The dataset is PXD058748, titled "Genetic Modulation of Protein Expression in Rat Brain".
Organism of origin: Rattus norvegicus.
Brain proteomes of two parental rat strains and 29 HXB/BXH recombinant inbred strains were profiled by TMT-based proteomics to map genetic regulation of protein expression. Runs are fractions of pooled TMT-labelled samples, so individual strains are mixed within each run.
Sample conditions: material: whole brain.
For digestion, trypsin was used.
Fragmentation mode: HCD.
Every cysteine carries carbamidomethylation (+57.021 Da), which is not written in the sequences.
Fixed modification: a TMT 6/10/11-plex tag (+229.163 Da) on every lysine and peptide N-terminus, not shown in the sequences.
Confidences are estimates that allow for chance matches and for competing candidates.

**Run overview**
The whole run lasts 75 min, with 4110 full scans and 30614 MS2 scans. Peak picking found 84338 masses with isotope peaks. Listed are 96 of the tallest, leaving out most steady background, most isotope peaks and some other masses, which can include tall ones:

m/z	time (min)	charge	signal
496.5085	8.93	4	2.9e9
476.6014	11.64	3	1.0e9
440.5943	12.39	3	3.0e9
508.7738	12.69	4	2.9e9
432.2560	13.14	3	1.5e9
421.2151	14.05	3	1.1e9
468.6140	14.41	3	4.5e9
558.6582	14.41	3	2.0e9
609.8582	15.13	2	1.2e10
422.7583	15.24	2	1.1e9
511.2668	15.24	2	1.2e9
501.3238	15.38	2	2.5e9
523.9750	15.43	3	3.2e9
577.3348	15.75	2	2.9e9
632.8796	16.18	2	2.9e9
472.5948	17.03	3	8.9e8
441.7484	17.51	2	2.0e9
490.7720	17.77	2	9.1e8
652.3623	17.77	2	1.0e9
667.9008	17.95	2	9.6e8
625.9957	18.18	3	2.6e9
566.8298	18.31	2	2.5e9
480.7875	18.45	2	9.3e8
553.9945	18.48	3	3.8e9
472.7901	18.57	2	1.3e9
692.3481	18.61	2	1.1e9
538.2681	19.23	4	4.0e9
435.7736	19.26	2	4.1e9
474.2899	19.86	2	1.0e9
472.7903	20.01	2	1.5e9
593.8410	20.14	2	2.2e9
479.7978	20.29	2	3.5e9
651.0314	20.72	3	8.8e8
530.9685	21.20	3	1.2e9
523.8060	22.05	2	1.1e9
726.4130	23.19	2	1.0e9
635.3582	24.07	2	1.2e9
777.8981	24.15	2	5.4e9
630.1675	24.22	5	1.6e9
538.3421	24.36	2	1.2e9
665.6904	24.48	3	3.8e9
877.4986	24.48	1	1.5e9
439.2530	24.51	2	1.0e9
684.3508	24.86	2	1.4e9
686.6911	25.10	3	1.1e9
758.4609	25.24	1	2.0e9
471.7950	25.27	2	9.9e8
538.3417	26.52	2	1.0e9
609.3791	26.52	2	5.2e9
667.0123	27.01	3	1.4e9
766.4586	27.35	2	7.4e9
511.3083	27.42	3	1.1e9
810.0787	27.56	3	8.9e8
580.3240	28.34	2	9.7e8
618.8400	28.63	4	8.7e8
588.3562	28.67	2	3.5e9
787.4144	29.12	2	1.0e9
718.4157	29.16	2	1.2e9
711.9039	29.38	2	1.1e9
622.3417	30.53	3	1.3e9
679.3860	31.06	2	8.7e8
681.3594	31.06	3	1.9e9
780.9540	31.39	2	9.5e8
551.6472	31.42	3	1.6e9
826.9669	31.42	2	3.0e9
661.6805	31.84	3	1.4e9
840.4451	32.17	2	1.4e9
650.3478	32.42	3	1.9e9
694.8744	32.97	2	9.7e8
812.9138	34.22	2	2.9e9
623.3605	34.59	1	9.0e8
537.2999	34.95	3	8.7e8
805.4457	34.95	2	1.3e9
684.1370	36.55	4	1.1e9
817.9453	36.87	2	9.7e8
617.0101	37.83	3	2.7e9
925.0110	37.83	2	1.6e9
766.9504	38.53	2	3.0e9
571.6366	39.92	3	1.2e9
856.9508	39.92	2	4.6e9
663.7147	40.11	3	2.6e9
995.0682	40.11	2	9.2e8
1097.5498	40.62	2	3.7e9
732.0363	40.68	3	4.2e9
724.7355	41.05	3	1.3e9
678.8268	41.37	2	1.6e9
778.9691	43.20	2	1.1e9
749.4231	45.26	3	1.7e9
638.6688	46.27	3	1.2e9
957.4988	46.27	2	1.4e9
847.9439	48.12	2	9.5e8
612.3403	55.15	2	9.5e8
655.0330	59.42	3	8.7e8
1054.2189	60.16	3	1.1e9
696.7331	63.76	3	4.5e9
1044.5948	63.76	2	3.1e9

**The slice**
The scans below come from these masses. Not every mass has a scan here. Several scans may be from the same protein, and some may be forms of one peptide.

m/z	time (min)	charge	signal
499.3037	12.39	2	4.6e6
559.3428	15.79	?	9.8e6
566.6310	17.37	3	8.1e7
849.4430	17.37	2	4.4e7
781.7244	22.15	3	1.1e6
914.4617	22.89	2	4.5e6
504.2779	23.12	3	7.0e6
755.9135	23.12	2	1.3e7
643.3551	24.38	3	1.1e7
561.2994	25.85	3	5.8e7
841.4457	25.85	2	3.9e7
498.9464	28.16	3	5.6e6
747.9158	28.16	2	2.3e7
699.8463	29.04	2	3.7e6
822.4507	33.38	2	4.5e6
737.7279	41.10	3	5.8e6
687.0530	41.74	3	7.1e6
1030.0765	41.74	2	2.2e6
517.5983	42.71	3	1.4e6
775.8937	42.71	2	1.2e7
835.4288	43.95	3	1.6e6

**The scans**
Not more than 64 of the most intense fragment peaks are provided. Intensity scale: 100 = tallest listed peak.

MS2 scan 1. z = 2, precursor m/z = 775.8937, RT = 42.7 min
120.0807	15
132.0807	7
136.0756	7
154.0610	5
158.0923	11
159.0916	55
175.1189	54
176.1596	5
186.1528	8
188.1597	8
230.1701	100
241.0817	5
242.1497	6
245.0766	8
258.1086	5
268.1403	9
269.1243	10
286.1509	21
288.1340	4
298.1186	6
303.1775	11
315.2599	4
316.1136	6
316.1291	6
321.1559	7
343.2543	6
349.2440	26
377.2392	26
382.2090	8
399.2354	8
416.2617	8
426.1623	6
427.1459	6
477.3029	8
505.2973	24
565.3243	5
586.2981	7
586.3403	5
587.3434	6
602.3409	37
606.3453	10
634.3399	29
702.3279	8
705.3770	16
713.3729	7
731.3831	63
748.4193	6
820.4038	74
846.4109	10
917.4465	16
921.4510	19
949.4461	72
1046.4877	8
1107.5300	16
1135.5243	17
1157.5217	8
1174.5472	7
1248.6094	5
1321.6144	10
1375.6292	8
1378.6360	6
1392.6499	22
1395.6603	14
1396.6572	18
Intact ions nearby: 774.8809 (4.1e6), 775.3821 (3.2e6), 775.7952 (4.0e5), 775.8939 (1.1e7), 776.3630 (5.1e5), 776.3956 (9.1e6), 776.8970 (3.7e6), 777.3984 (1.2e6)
Ions assigned: y1 +R 175.1189 | y2 +Q 303.1775 | y3 +L 416.2617 | y4 +W 602.3409 | y5 +E 731.3831 | y6 +D 846.4109 | y7 +A 917.4465 | y8 +E 1046.4877 | y9 +Q 1174.5472 | b1 +F 377.2392 | b2 +Q 505.2973 | b3 +E 634.3399 | b4 +A 705.3770 | b5 +D 820.4038 | b6 +E 949.4461 | b7 +W 1135.5243 | b8 +L 1248.6094 | y1-NH3 158.0923 | y2-NH3 286.1509 | y3-NH3 399.2354 | y5-H2O 713.3729 | y9-NH3 1157.5217 | a1 349.2440 | a2 477.3029 | a3 606.3453 | a6 921.4510 | a7 1107.5300 | int. LQ 242.1497 | int. DE 245.0766 | int. QE 258.1086 | int. EW-CO 288.1340 | int. EW-H2O 298.1186 | int. EAD 316.1136 | int. EW 316.1291 | imm(F) 120.0807 | imm(W) 159.0916 | tag ion 230.1701
Top candidate: FQEADEWLQR 0.99
From: Spectrin repeat containing nuclear envelope protein 1 (Syne1, A0ABK0LEP2)

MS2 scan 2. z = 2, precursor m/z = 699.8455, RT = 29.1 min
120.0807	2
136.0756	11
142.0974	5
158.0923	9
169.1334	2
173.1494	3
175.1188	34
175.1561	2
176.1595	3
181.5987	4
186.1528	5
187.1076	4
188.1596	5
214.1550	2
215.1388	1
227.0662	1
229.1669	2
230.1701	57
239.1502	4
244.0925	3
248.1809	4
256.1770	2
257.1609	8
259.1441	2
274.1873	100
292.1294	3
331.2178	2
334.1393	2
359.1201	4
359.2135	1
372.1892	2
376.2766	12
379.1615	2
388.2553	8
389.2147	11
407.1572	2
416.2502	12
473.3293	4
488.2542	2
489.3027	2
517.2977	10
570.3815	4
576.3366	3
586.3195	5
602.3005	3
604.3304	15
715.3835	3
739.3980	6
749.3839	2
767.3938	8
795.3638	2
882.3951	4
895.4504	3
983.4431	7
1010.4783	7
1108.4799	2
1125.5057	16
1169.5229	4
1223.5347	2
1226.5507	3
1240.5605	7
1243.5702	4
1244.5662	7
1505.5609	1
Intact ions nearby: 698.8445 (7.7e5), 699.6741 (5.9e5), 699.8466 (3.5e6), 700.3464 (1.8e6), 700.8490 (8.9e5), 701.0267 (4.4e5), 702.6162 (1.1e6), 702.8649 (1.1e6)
Ions assigned: y1 +R 175.1188 | y2 +V 274.1873 | y3 +D 389.2147 | y6 +YQD 795.3638 | y7 +S 882.3951 | y8 +T 983.4431 | b1 +W 416.2502 | b2 +T 517.2977 | b3 +S 604.3304 | b4 +Y 767.3938 | b5 +Q 895.4504 | b6 +D 1010.4783 | b7 +D 1125.5057 | y1-NH3 158.0923 | y2-H2O 256.1770 | y2-NH3 257.1609 | y3-NH3 372.1892 | b3-H2O 586.3195 | b4-H2O 749.3839 | b7-NH3 1108.4799 | a1 388.2553 | a2 489.3027 | a3 576.3366 | a4 739.3980 | int. QD 244.0925 | int. YQ 292.1294 | int. QDD 359.1201 | int. SYQ 379.1615 | int. YQD 407.1572 | imm(Y) 136.0756 | tag ion 230.1701
Top candidate: WTSYQDDVR 0.99
From: Spectrin repeat containing nuclear envelope protein 1 (Syne1, A0ABK0LEP2)

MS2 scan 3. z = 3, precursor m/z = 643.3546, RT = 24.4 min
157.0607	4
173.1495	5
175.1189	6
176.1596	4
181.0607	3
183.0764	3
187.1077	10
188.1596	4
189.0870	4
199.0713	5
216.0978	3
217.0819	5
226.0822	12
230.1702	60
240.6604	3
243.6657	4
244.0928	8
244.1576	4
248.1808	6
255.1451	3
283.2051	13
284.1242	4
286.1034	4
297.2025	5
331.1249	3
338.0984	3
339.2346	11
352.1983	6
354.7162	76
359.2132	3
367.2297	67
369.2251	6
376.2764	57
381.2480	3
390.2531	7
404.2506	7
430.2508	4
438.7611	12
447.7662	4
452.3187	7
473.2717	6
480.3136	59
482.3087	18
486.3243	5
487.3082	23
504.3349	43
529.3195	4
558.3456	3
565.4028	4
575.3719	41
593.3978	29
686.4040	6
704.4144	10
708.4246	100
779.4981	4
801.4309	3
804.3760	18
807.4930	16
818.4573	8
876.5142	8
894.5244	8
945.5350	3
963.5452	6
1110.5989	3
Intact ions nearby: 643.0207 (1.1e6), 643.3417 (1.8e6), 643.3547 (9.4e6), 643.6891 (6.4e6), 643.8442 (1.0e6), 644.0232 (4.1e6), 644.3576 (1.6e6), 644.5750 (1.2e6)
Ions assigned: y1 +K 376.2764 | y2 +Q 504.3349 | y3 +A 575.3719 | y4 +E 704.4144 | y5 +N 818.4573 | b1 +H 367.2297 | b2 +L 480.3136 | b2 2+ 240.6604 | b3 +I 593.3978 | b3 2+ 297.2025 | b4 +D 708.4246 | b4 2+ 354.7162 | b5 +V 807.4930 | b5 2+ 404.2506 | b6 +S 894.5244 | b6 2+ 447.7662 | b8 +SE 1110.5989 | y2-H2O 486.3243 | y2-NH3 487.3082 | y2-NH3 2+ 244.1576 | y3-NH3 558.3456 | y4-H2O 686.4040 | y5-NH3 801.4309 | b6-H2O 876.5142 | b6-H2O 2+ 438.7611 | b7-H2O 963.5452 | a1 339.2346 | a2 452.3187 | a3 565.4028 | a5 779.4981 | int. VS 187.1077 | int. SE-CO 189.0870 | int. SE-H2O 199.0713 | int. EN-CO 216.0978 | int. SE 217.0819 | int. EN-H2O 226.0822 | int. EN 244.0928 | int. SEN 331.1249 | tag ion 230.1702
Top candidate: HLIDVSSENEAQK 0.99
From: Spectrin repeat containing nuclear envelope protein 1 (Syne1, A0ABK0LEP2)

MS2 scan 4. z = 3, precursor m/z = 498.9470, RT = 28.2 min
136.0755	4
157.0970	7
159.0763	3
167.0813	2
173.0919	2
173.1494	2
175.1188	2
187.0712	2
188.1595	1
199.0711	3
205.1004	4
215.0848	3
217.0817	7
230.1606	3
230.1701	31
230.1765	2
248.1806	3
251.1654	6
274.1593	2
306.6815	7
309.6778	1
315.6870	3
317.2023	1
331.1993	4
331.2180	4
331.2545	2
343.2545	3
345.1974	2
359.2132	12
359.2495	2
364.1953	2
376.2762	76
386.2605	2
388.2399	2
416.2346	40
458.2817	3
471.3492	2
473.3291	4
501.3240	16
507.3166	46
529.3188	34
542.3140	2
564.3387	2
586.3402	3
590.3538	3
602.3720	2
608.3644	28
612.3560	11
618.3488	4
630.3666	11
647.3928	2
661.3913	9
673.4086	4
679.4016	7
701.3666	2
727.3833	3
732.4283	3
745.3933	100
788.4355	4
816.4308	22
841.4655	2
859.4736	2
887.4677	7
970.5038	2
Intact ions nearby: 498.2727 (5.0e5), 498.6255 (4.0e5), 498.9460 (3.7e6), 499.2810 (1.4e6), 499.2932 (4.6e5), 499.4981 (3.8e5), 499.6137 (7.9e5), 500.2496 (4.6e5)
Ions assigned: y1 +K 376.2762 | y2 +M 507.3166 | y3 +T 608.3644 | y4 +A 679.4016 | b1 +E 359.2132 | b2 +G 416.2346 | b3 +I 529.3188 | b4 +T 630.3666 | b5 +D 745.3933 | b6 +A 816.4308 | b7 +A 887.4677 | y1-NH3 359.2495 | y3-H2O 590.3538 | y4-H2O 661.3913 | y4-H2O 2+ 331.1993 | y5-H2O 732.4283 | b4-H2O 612.3560 | b5-H2O 727.3833 | b8-H2O 970.5038 | a1 331.2180 | a2 388.2399 | a3 501.3240 | a4 602.3720 | a6 788.4355 | a7 859.4736 | int. DA-CO 159.0763 | int. AT 173.0919 | int. DA 187.0712 | int. TD-H2O 199.0711 | int. TD 217.0817 | tag ion 230.1701
Top candidate: EGITDAATMK 0.99
From: RAC-gamma serine/threonine-protein kinase (Akt3, Q63484)

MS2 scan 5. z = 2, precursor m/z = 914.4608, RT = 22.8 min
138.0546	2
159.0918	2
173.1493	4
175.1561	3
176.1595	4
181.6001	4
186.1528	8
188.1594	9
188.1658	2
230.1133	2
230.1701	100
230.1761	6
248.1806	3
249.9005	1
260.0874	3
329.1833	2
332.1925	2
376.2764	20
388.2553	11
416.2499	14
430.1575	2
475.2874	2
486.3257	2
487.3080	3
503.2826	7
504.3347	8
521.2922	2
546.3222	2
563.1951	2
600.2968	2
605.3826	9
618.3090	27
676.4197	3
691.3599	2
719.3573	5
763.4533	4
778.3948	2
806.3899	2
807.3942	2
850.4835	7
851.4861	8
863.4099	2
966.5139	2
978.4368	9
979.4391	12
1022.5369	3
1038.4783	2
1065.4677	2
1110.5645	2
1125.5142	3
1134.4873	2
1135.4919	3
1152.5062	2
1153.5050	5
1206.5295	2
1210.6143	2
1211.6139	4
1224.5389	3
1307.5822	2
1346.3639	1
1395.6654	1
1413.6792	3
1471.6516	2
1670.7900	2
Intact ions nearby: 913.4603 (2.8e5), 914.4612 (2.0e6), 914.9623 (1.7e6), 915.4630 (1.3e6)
Ions assigned: y1 +K 376.2764 | y2 +Q 504.3347 | y3 +T 605.3826 | y4 +A 676.4197 | y5 +S 763.4533 | y6 +S 850.4835 | y8 +GD 1022.5369 | y10 +TS 1210.6143 | b1 +W 416.2499 | b2 +S 503.2826 | b3 +D 618.3090 | b4 +T 719.3573 | b5 +S 806.3899 | b6 +G 863.4099 | b7 +D 978.4368 | b8 +S 1065.4677 | b9 +S 1152.5062 | y2-H2O 486.3257 | y2-NH3 487.3080 | b3-H2O 600.2968 | b9-H2O 1134.4873 | a1 388.2553 | a2 475.2874 | a4 691.3599 | a5 778.3948 | int. SGD 260.0874 | imm(W) 159.0918 | tag ion 230.1701
Top candidate: WSDTSGDSSATQK 0.99
From: Spectrin repeat containing nuclear envelope protein 1 (Syne1, A0ABK0LEP2)

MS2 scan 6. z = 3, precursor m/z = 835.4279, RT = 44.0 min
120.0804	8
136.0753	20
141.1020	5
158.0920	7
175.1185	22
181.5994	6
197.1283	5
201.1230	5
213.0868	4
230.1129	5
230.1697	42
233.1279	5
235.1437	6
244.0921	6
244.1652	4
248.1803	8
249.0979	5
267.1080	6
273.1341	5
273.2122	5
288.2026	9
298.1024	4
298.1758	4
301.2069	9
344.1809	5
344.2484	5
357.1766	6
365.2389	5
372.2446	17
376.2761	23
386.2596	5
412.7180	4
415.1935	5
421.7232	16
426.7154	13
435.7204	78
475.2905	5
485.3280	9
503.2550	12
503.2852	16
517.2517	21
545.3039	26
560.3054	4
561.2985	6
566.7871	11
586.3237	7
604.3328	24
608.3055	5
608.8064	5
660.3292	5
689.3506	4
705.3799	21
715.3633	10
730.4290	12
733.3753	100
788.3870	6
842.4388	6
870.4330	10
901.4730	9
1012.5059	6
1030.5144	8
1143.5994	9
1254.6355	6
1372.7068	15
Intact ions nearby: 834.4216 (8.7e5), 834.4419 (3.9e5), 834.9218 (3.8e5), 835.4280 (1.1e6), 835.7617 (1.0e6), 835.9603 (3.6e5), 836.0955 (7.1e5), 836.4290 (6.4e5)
Ions assigned: y1 +R 175.1185 | y4 +LQE 545.3039 | y5 +D 660.3292 | y6 +Q 788.3870 | y7 +L 901.4730 | y8 +E 1030.5144 | y9 +L 1143.5994 | y11 +TQ 1372.7068 | b1 +A 301.2069 | b2 +A 372.2446 | b3 +M 503.2852 | b4 +T 604.3328 | b5 +E 733.3753 | b6 +H 870.4330 | b6 2+ 435.7204 | b7 2+ +Y 517.2517 | b8 2+ +V 566.7871 | y1-NH3 158.0920 | y3-NH3 415.1935 | y8-H2O 1012.5059 | y10-NH3 1254.6355 | b4-H2O 586.3237 | b5-H2O 715.3633 | b6-H2O 2+ 426.7154 | b9-H2O 2+ 608.3055 | a1 273.2122 | a2 344.2484 | a3 475.2905 | a5 705.3799 | a6 842.4388 | int. VT 201.1230 | int. TQ 230.1129 | int. QD 244.0921 | int. EH-H2O 249.0979 | int. EH 267.1080 | int. LQD 357.1766 | imm(Y) 136.0753 | tag ion 230.1697 | b9-H2O 2+ 13C 608.8064
Top candidate: AAMTEHYVTQLELQDLQER 0.99
From: Spectrin repeat containing nuclear envelope protein 1 (Syne1, A0ABK0LEP2)

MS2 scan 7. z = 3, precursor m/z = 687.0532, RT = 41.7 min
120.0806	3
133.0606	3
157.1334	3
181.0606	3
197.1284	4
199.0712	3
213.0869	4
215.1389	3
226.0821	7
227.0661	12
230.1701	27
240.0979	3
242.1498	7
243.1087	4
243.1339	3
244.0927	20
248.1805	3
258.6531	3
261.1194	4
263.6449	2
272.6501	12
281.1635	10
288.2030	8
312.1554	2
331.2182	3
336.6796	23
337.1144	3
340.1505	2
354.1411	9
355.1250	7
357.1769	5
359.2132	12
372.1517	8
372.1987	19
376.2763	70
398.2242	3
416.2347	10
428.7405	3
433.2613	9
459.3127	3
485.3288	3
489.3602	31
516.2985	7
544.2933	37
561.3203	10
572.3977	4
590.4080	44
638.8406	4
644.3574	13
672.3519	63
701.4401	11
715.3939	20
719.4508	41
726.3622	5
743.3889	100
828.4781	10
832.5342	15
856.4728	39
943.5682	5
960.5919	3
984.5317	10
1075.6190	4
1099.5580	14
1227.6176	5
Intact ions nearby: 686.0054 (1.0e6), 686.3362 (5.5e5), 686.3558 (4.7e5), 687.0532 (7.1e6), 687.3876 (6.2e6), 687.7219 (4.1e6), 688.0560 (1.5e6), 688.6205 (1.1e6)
Ions assigned: y1 +K 376.2763 | y2 +L 489.3602 | y3 +T 590.4080 | y4 +E 719.4508 | y5 +L 832.5342 | y6 +Q 960.5919 | y7 +D 1075.6190 | b1 +E 359.2132 | b2 +G 416.2347 | b3 +Q 544.2933 | b4 +Q 672.3519 | b5 +A 743.3889 | b6 +I 856.4728 | b7 +Q 984.5317 | b8 +D 1099.5580 | b9 +Q 1227.6176 | y3-H2O 572.3977 | y4-H2O 701.4401 | y6-NH3 943.5682 | b2-H2O 398.2242 | b5-NH3 726.3622 | a1 331.2182 | a3 516.2985 | a4 644.3574 | a5 715.3939 | a6 828.4781 | int. TL-H2O 197.1284 | int. TL 215.1389 | int. IQ 242.1498 | int. LE 243.1339 | int. QD 244.0927 | int. IQD 357.1769 | int. QDQ 372.1517 | tag ion 230.1701
Top candidate: EGQQAIQDQLETLK 0.99
From: Spectrin repeat containing nuclear envelope protein 1 (Syne1, A0ABK0LEP2)

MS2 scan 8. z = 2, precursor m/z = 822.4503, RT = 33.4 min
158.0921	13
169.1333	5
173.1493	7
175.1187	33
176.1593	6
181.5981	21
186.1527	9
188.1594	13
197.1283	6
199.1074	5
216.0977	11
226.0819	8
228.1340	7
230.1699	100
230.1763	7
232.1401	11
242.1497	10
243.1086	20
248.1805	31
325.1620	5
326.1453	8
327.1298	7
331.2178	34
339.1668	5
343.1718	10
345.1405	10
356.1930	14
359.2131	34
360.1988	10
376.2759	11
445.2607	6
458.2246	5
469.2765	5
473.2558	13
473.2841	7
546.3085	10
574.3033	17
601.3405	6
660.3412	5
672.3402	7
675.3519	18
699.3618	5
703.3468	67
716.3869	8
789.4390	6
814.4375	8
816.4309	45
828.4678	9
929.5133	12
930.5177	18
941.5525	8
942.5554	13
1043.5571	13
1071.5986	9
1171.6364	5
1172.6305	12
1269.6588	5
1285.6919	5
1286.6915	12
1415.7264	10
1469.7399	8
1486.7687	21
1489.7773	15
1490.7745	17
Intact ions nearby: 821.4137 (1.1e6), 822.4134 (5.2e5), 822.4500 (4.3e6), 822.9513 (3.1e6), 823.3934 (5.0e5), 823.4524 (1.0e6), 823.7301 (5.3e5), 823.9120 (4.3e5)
Ions assigned: y1 +R 175.1187 | y2 +G 232.1401 | y3 +Q 360.1988 | y4 +L 473.2841 | y5 +Q 601.3405 | y7 +IN 828.4678 | y8 +I 941.5525 | y11 +NTE 1285.6919 | b1 +E 359.2131 | b2 +N 473.2558 | b3 +T 574.3033 | b4 +E 703.3468 | b5 +I 816.4309 | b6 +I 929.5133 | b7 +N 1043.5571 | y1-NH3 158.0921 | y3-NH3 343.1718 | a1 331.2178 | a2 445.2607 | a3 546.3085 | a4 675.3519 | int. NT 216.0977 | int. IN 228.1340 | int. QL 242.1497 | int. NQ 243.1086 | int. NTE-H2O 327.1298 | int. NTE 345.1405 | int. INQ 356.1930 | int. NTEI 458.2246 | int. IINQ 469.2765 | tag ion 230.1699
Top candidate: ENTEIINQLQGR 0.99
From: Spectrin repeat containing nuclear envelope protein 1 (Syne1, A0ABK0LEP2)

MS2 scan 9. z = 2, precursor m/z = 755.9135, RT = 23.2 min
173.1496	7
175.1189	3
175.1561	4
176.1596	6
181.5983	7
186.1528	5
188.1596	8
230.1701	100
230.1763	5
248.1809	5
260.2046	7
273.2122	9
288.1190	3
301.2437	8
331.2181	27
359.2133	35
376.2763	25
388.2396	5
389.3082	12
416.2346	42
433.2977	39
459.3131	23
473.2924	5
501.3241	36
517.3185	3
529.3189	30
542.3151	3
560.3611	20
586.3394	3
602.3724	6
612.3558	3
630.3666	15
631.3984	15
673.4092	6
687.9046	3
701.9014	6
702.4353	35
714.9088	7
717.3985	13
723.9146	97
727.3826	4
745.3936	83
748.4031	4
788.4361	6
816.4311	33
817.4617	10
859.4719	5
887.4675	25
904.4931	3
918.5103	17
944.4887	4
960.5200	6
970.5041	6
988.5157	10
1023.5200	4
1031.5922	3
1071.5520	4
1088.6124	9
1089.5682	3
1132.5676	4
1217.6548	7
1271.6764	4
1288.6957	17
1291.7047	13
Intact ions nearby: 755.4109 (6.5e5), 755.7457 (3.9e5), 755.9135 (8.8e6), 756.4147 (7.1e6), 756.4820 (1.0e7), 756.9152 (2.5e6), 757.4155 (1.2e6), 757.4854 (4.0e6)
Relative to scan 4, this peptide measures about 15.99 Da heavier. Recurring here: scan 4's b1, b2, b3, b4, b5, b6, b7 and y1.
Ions assigned: y1 +K 376.2763 | b1 +E 359.2133 | b2 +G 416.2346 | b3 +I 529.3189 | b4 +T 630.3666 | b5 +D 745.3936 | b6 +A 816.4311 | b7 +A 887.4675 | b8 +T 988.5157 | y2-CH4SO 459.3131 | y3-CH4SO 560.3611 | y4-CH4SO 631.3984 | y5-CH4SO 702.4353 | y6-CH4SO 817.4617 | y7-CH4SO 918.5103 | y8-CH4SO 1031.5922 | y9-CH4SO 1088.6124 | b4-H2O 612.3558 | b5-H2O 727.3826 | b8-H2O 970.5041 | b9-CH4SO 1071.5520 | a1 331.2181 | a2 388.2396 | a3 501.3241 | a4 602.3724 | a5 717.3985 | a6 788.4361 | a7 859.4719 | a8 960.5200 | precursor-CH4SO 2+ 723.9146 | int. TDA 288.1190 | tag ion 230.1701
Top candidate: EGITDAATM(ox)K 0.99
From: RAC-gamma serine/threonine-protein kinase (Akt3, Q63484)

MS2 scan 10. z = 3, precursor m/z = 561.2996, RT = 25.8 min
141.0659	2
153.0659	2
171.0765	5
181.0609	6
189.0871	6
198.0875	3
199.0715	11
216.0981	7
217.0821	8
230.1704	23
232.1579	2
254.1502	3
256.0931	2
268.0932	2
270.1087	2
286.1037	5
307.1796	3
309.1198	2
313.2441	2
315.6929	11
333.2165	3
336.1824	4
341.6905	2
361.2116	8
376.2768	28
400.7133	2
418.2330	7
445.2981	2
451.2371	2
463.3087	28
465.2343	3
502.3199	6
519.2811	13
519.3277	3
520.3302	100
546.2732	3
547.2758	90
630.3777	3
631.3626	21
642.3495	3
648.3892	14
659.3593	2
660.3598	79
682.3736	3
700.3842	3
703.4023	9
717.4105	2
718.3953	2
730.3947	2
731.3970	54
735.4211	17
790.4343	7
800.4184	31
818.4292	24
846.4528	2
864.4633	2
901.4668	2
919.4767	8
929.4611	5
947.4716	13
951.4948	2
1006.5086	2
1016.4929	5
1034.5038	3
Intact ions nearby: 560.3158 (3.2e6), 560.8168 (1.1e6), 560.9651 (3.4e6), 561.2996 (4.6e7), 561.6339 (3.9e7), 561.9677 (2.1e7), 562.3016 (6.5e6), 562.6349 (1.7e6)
Ions assigned: y1 +K 376.2768 | y2 +S 463.3087 | y2 2+ 232.1579 | y3 +G 520.3302 | y4 +Q 648.3892 | y5 +S 735.4211 | y6 +E 864.4633 | y7 +S 951.4948 | b1 +M 361.2116 | b2 +G 418.2330 | b3 +E 547.2758 | b4 +L 660.3598 | b5 +A 731.3970 | b6 +S 818.4292 | b7 +E 947.4716 | b8 +S 1034.5038 | y2-H2O 445.2981 | y3-H2O 502.3199 | y4-H2O 630.3777 | y4-NH3 631.3626 | y4-H2O 2+ 315.6929 | y5-H2O 717.4105 | y5-NH3 718.3953 | y6-H2O 846.4528 | b4-H2O 642.3495 | b6-H2O 800.4184 | b7-H2O 929.4611 | b8-H2O 1016.4929 | a1 333.2165 | a3 519.2811 | a5 703.4023 | a6 790.4343 | a7 919.4767 | a8 1006.5086 | int. SE-CO 189.0871 | int. SQ-H2O 198.0875 | int. SE-H2O 199.0715 | int. SQ 216.0981 | int. SE 217.0821 | tag ion 230.1704
Top candidate: MGELASESQGSK 0.99
From: BAR/IMD domain-containing adapter protein 2 (Baiap2, Q6GMN2)

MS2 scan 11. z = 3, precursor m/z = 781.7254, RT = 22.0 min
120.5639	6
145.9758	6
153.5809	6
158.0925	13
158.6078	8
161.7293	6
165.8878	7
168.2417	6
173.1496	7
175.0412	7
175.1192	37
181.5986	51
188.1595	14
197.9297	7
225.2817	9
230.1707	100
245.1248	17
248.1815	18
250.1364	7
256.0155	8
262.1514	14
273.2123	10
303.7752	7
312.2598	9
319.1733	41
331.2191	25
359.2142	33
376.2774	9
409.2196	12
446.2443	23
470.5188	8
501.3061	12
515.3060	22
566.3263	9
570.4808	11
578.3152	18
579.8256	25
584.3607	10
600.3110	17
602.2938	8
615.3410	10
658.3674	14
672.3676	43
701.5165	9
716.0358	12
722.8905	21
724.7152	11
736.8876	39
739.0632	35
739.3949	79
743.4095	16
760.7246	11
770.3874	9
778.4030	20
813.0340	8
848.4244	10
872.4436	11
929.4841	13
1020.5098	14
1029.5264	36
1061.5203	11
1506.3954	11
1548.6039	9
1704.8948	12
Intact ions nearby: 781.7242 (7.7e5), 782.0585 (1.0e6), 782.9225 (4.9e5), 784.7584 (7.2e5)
Ions assigned: y1 +R 175.1192 | y2 +S 262.1514 | b1 +E 359.2142 | b2 +S 446.2443 | b5 2+ +PKE 515.3060 | b6 2+ +E 579.8256 | b7 2+ +A 615.3410 | b8 2+ +N 672.3676 | b9 2+ +E 736.8876 | y1-NH3 158.0925 | y2-NH3 245.1248 | a1 331.2191 | int. PKE 584.3607 | tag ion 230.1707
Top candidate: ESPKEEANEM(ox)LTTM(ox)SR 0.99
From: Spectrin repeat containing nuclear envelope protein 1 (Syne1, A0ABK0LEP2)

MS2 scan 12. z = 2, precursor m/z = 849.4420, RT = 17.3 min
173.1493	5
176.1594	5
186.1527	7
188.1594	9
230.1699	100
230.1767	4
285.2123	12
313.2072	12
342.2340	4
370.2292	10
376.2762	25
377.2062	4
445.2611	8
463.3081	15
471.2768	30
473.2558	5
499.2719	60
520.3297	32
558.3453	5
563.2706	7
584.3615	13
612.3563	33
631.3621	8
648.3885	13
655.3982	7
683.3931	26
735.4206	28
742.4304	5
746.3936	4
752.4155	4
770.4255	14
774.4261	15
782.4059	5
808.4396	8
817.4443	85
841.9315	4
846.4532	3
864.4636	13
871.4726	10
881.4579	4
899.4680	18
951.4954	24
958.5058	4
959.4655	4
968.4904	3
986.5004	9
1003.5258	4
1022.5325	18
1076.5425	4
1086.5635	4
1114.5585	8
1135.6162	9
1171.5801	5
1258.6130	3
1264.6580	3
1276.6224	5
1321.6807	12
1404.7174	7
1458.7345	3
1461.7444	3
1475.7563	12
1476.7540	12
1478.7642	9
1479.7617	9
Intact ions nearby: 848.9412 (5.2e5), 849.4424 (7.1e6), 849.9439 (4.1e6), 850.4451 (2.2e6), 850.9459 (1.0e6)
Compared with scan 10, the neutral mass is about 15.99 Da heavier. Recurring here: scan 10's y1, y2, y3, y4, y5, y6 and y7. Shifted by that mass: that scan's b1 to 377.2062, b3 to 563.2706.
Ions assigned: y1 +K 376.2762 | y2 +S 463.3081 | y3 +G 520.3297 | y4 +Q 648.3885 | y5 +S 735.4206 | y6 +E 864.4636 | y7 +S 951.4954 | y8 +A 1022.5325 | y9 +L 1135.6162 | y10 +E 1264.6580 | y11 +G 1321.6807 | b1 +M(ox) 377.2062 | b3 +GE 563.2706 | y4-NH3 631.3621 | y6-H2O 846.4532 | b2-CH4SO 370.2292 | b3-CH4SO 499.2719 | b4-CH4SO 612.3563 | b5-CH4SO 683.3931 | b6-CH4SO 770.4255 | b7-CH4SO 899.4680 | b8-CH4SO 986.5004 | b9-CH4SO 1114.5585 | b10-CH4SO 1171.5801 | b11-CH4SO 1258.6130 | precursor-CH4SO 2+ 817.4443 | tag ion 230.1699
Top candidate: M(ox)GELASESQGSK 0.99
From: BAR/IMD domain-containing adapter protein 2 (Baiap2, Q6GMN2)

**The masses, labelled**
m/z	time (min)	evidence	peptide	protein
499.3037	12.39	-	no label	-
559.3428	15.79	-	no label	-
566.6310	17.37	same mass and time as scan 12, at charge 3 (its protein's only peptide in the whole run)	M(ox)GELASESQGSK	Baiap2 (rests on one peptide)
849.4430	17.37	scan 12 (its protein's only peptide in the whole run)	M(ox)GELASESQGSK	Baiap2 (rests on one peptide)
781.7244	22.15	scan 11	ESPKEEANEM(ox)LTTM(ox)SR	Syne1
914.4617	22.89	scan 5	WSDTSGDSSATQK	Syne1
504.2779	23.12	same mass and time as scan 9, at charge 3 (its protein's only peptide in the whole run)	EGITDAATM(ox)K	Akt3 (rests on one peptide)
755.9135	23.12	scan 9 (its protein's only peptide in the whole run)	EGITDAATM(ox)K	Akt3 (rests on one peptide)
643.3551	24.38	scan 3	HLIDVSSENEAQK	Syne1
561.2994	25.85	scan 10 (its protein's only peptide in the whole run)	MGELASESQGSK	Baiap2 (rests on one peptide)
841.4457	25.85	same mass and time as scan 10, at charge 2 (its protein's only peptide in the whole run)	MGELASESQGSK	Baiap2 (rests on one peptide)
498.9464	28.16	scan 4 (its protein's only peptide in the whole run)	EGITDAATMK	Akt3 (rests on one peptide)
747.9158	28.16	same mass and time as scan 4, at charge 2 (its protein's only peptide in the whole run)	EGITDAATMK	Akt3 (rests on one peptide)
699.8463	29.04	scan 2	WTSYQDDVR	Syne1
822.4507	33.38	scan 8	ENTEIINQLQGR	Syne1
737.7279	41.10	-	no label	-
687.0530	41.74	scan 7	EGQQAIQDQLETLK	Syne1
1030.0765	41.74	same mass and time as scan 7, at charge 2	EGQQAIQDQLETLK	Syne1
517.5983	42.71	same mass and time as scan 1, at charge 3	FQEADEWLQR	Syne1
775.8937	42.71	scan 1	FQEADEWLQR	Syne1
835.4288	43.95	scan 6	AAMTEHYVTQLELQDLQER	Syne1

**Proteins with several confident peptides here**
- Scans 1, 2, 3, 5, 6, 7, 8 and 11: 8 peptides of Spectrin repeat containing nuclear envelope protein 1 (Syne1, A0ABK0LEP2). These scans cover residues 766-781, 1180-1192, 2686-2699, 2854-2866, 3379-3387, 3442-3460, 3595-3604 and 5210-5221 of its 8820 residues.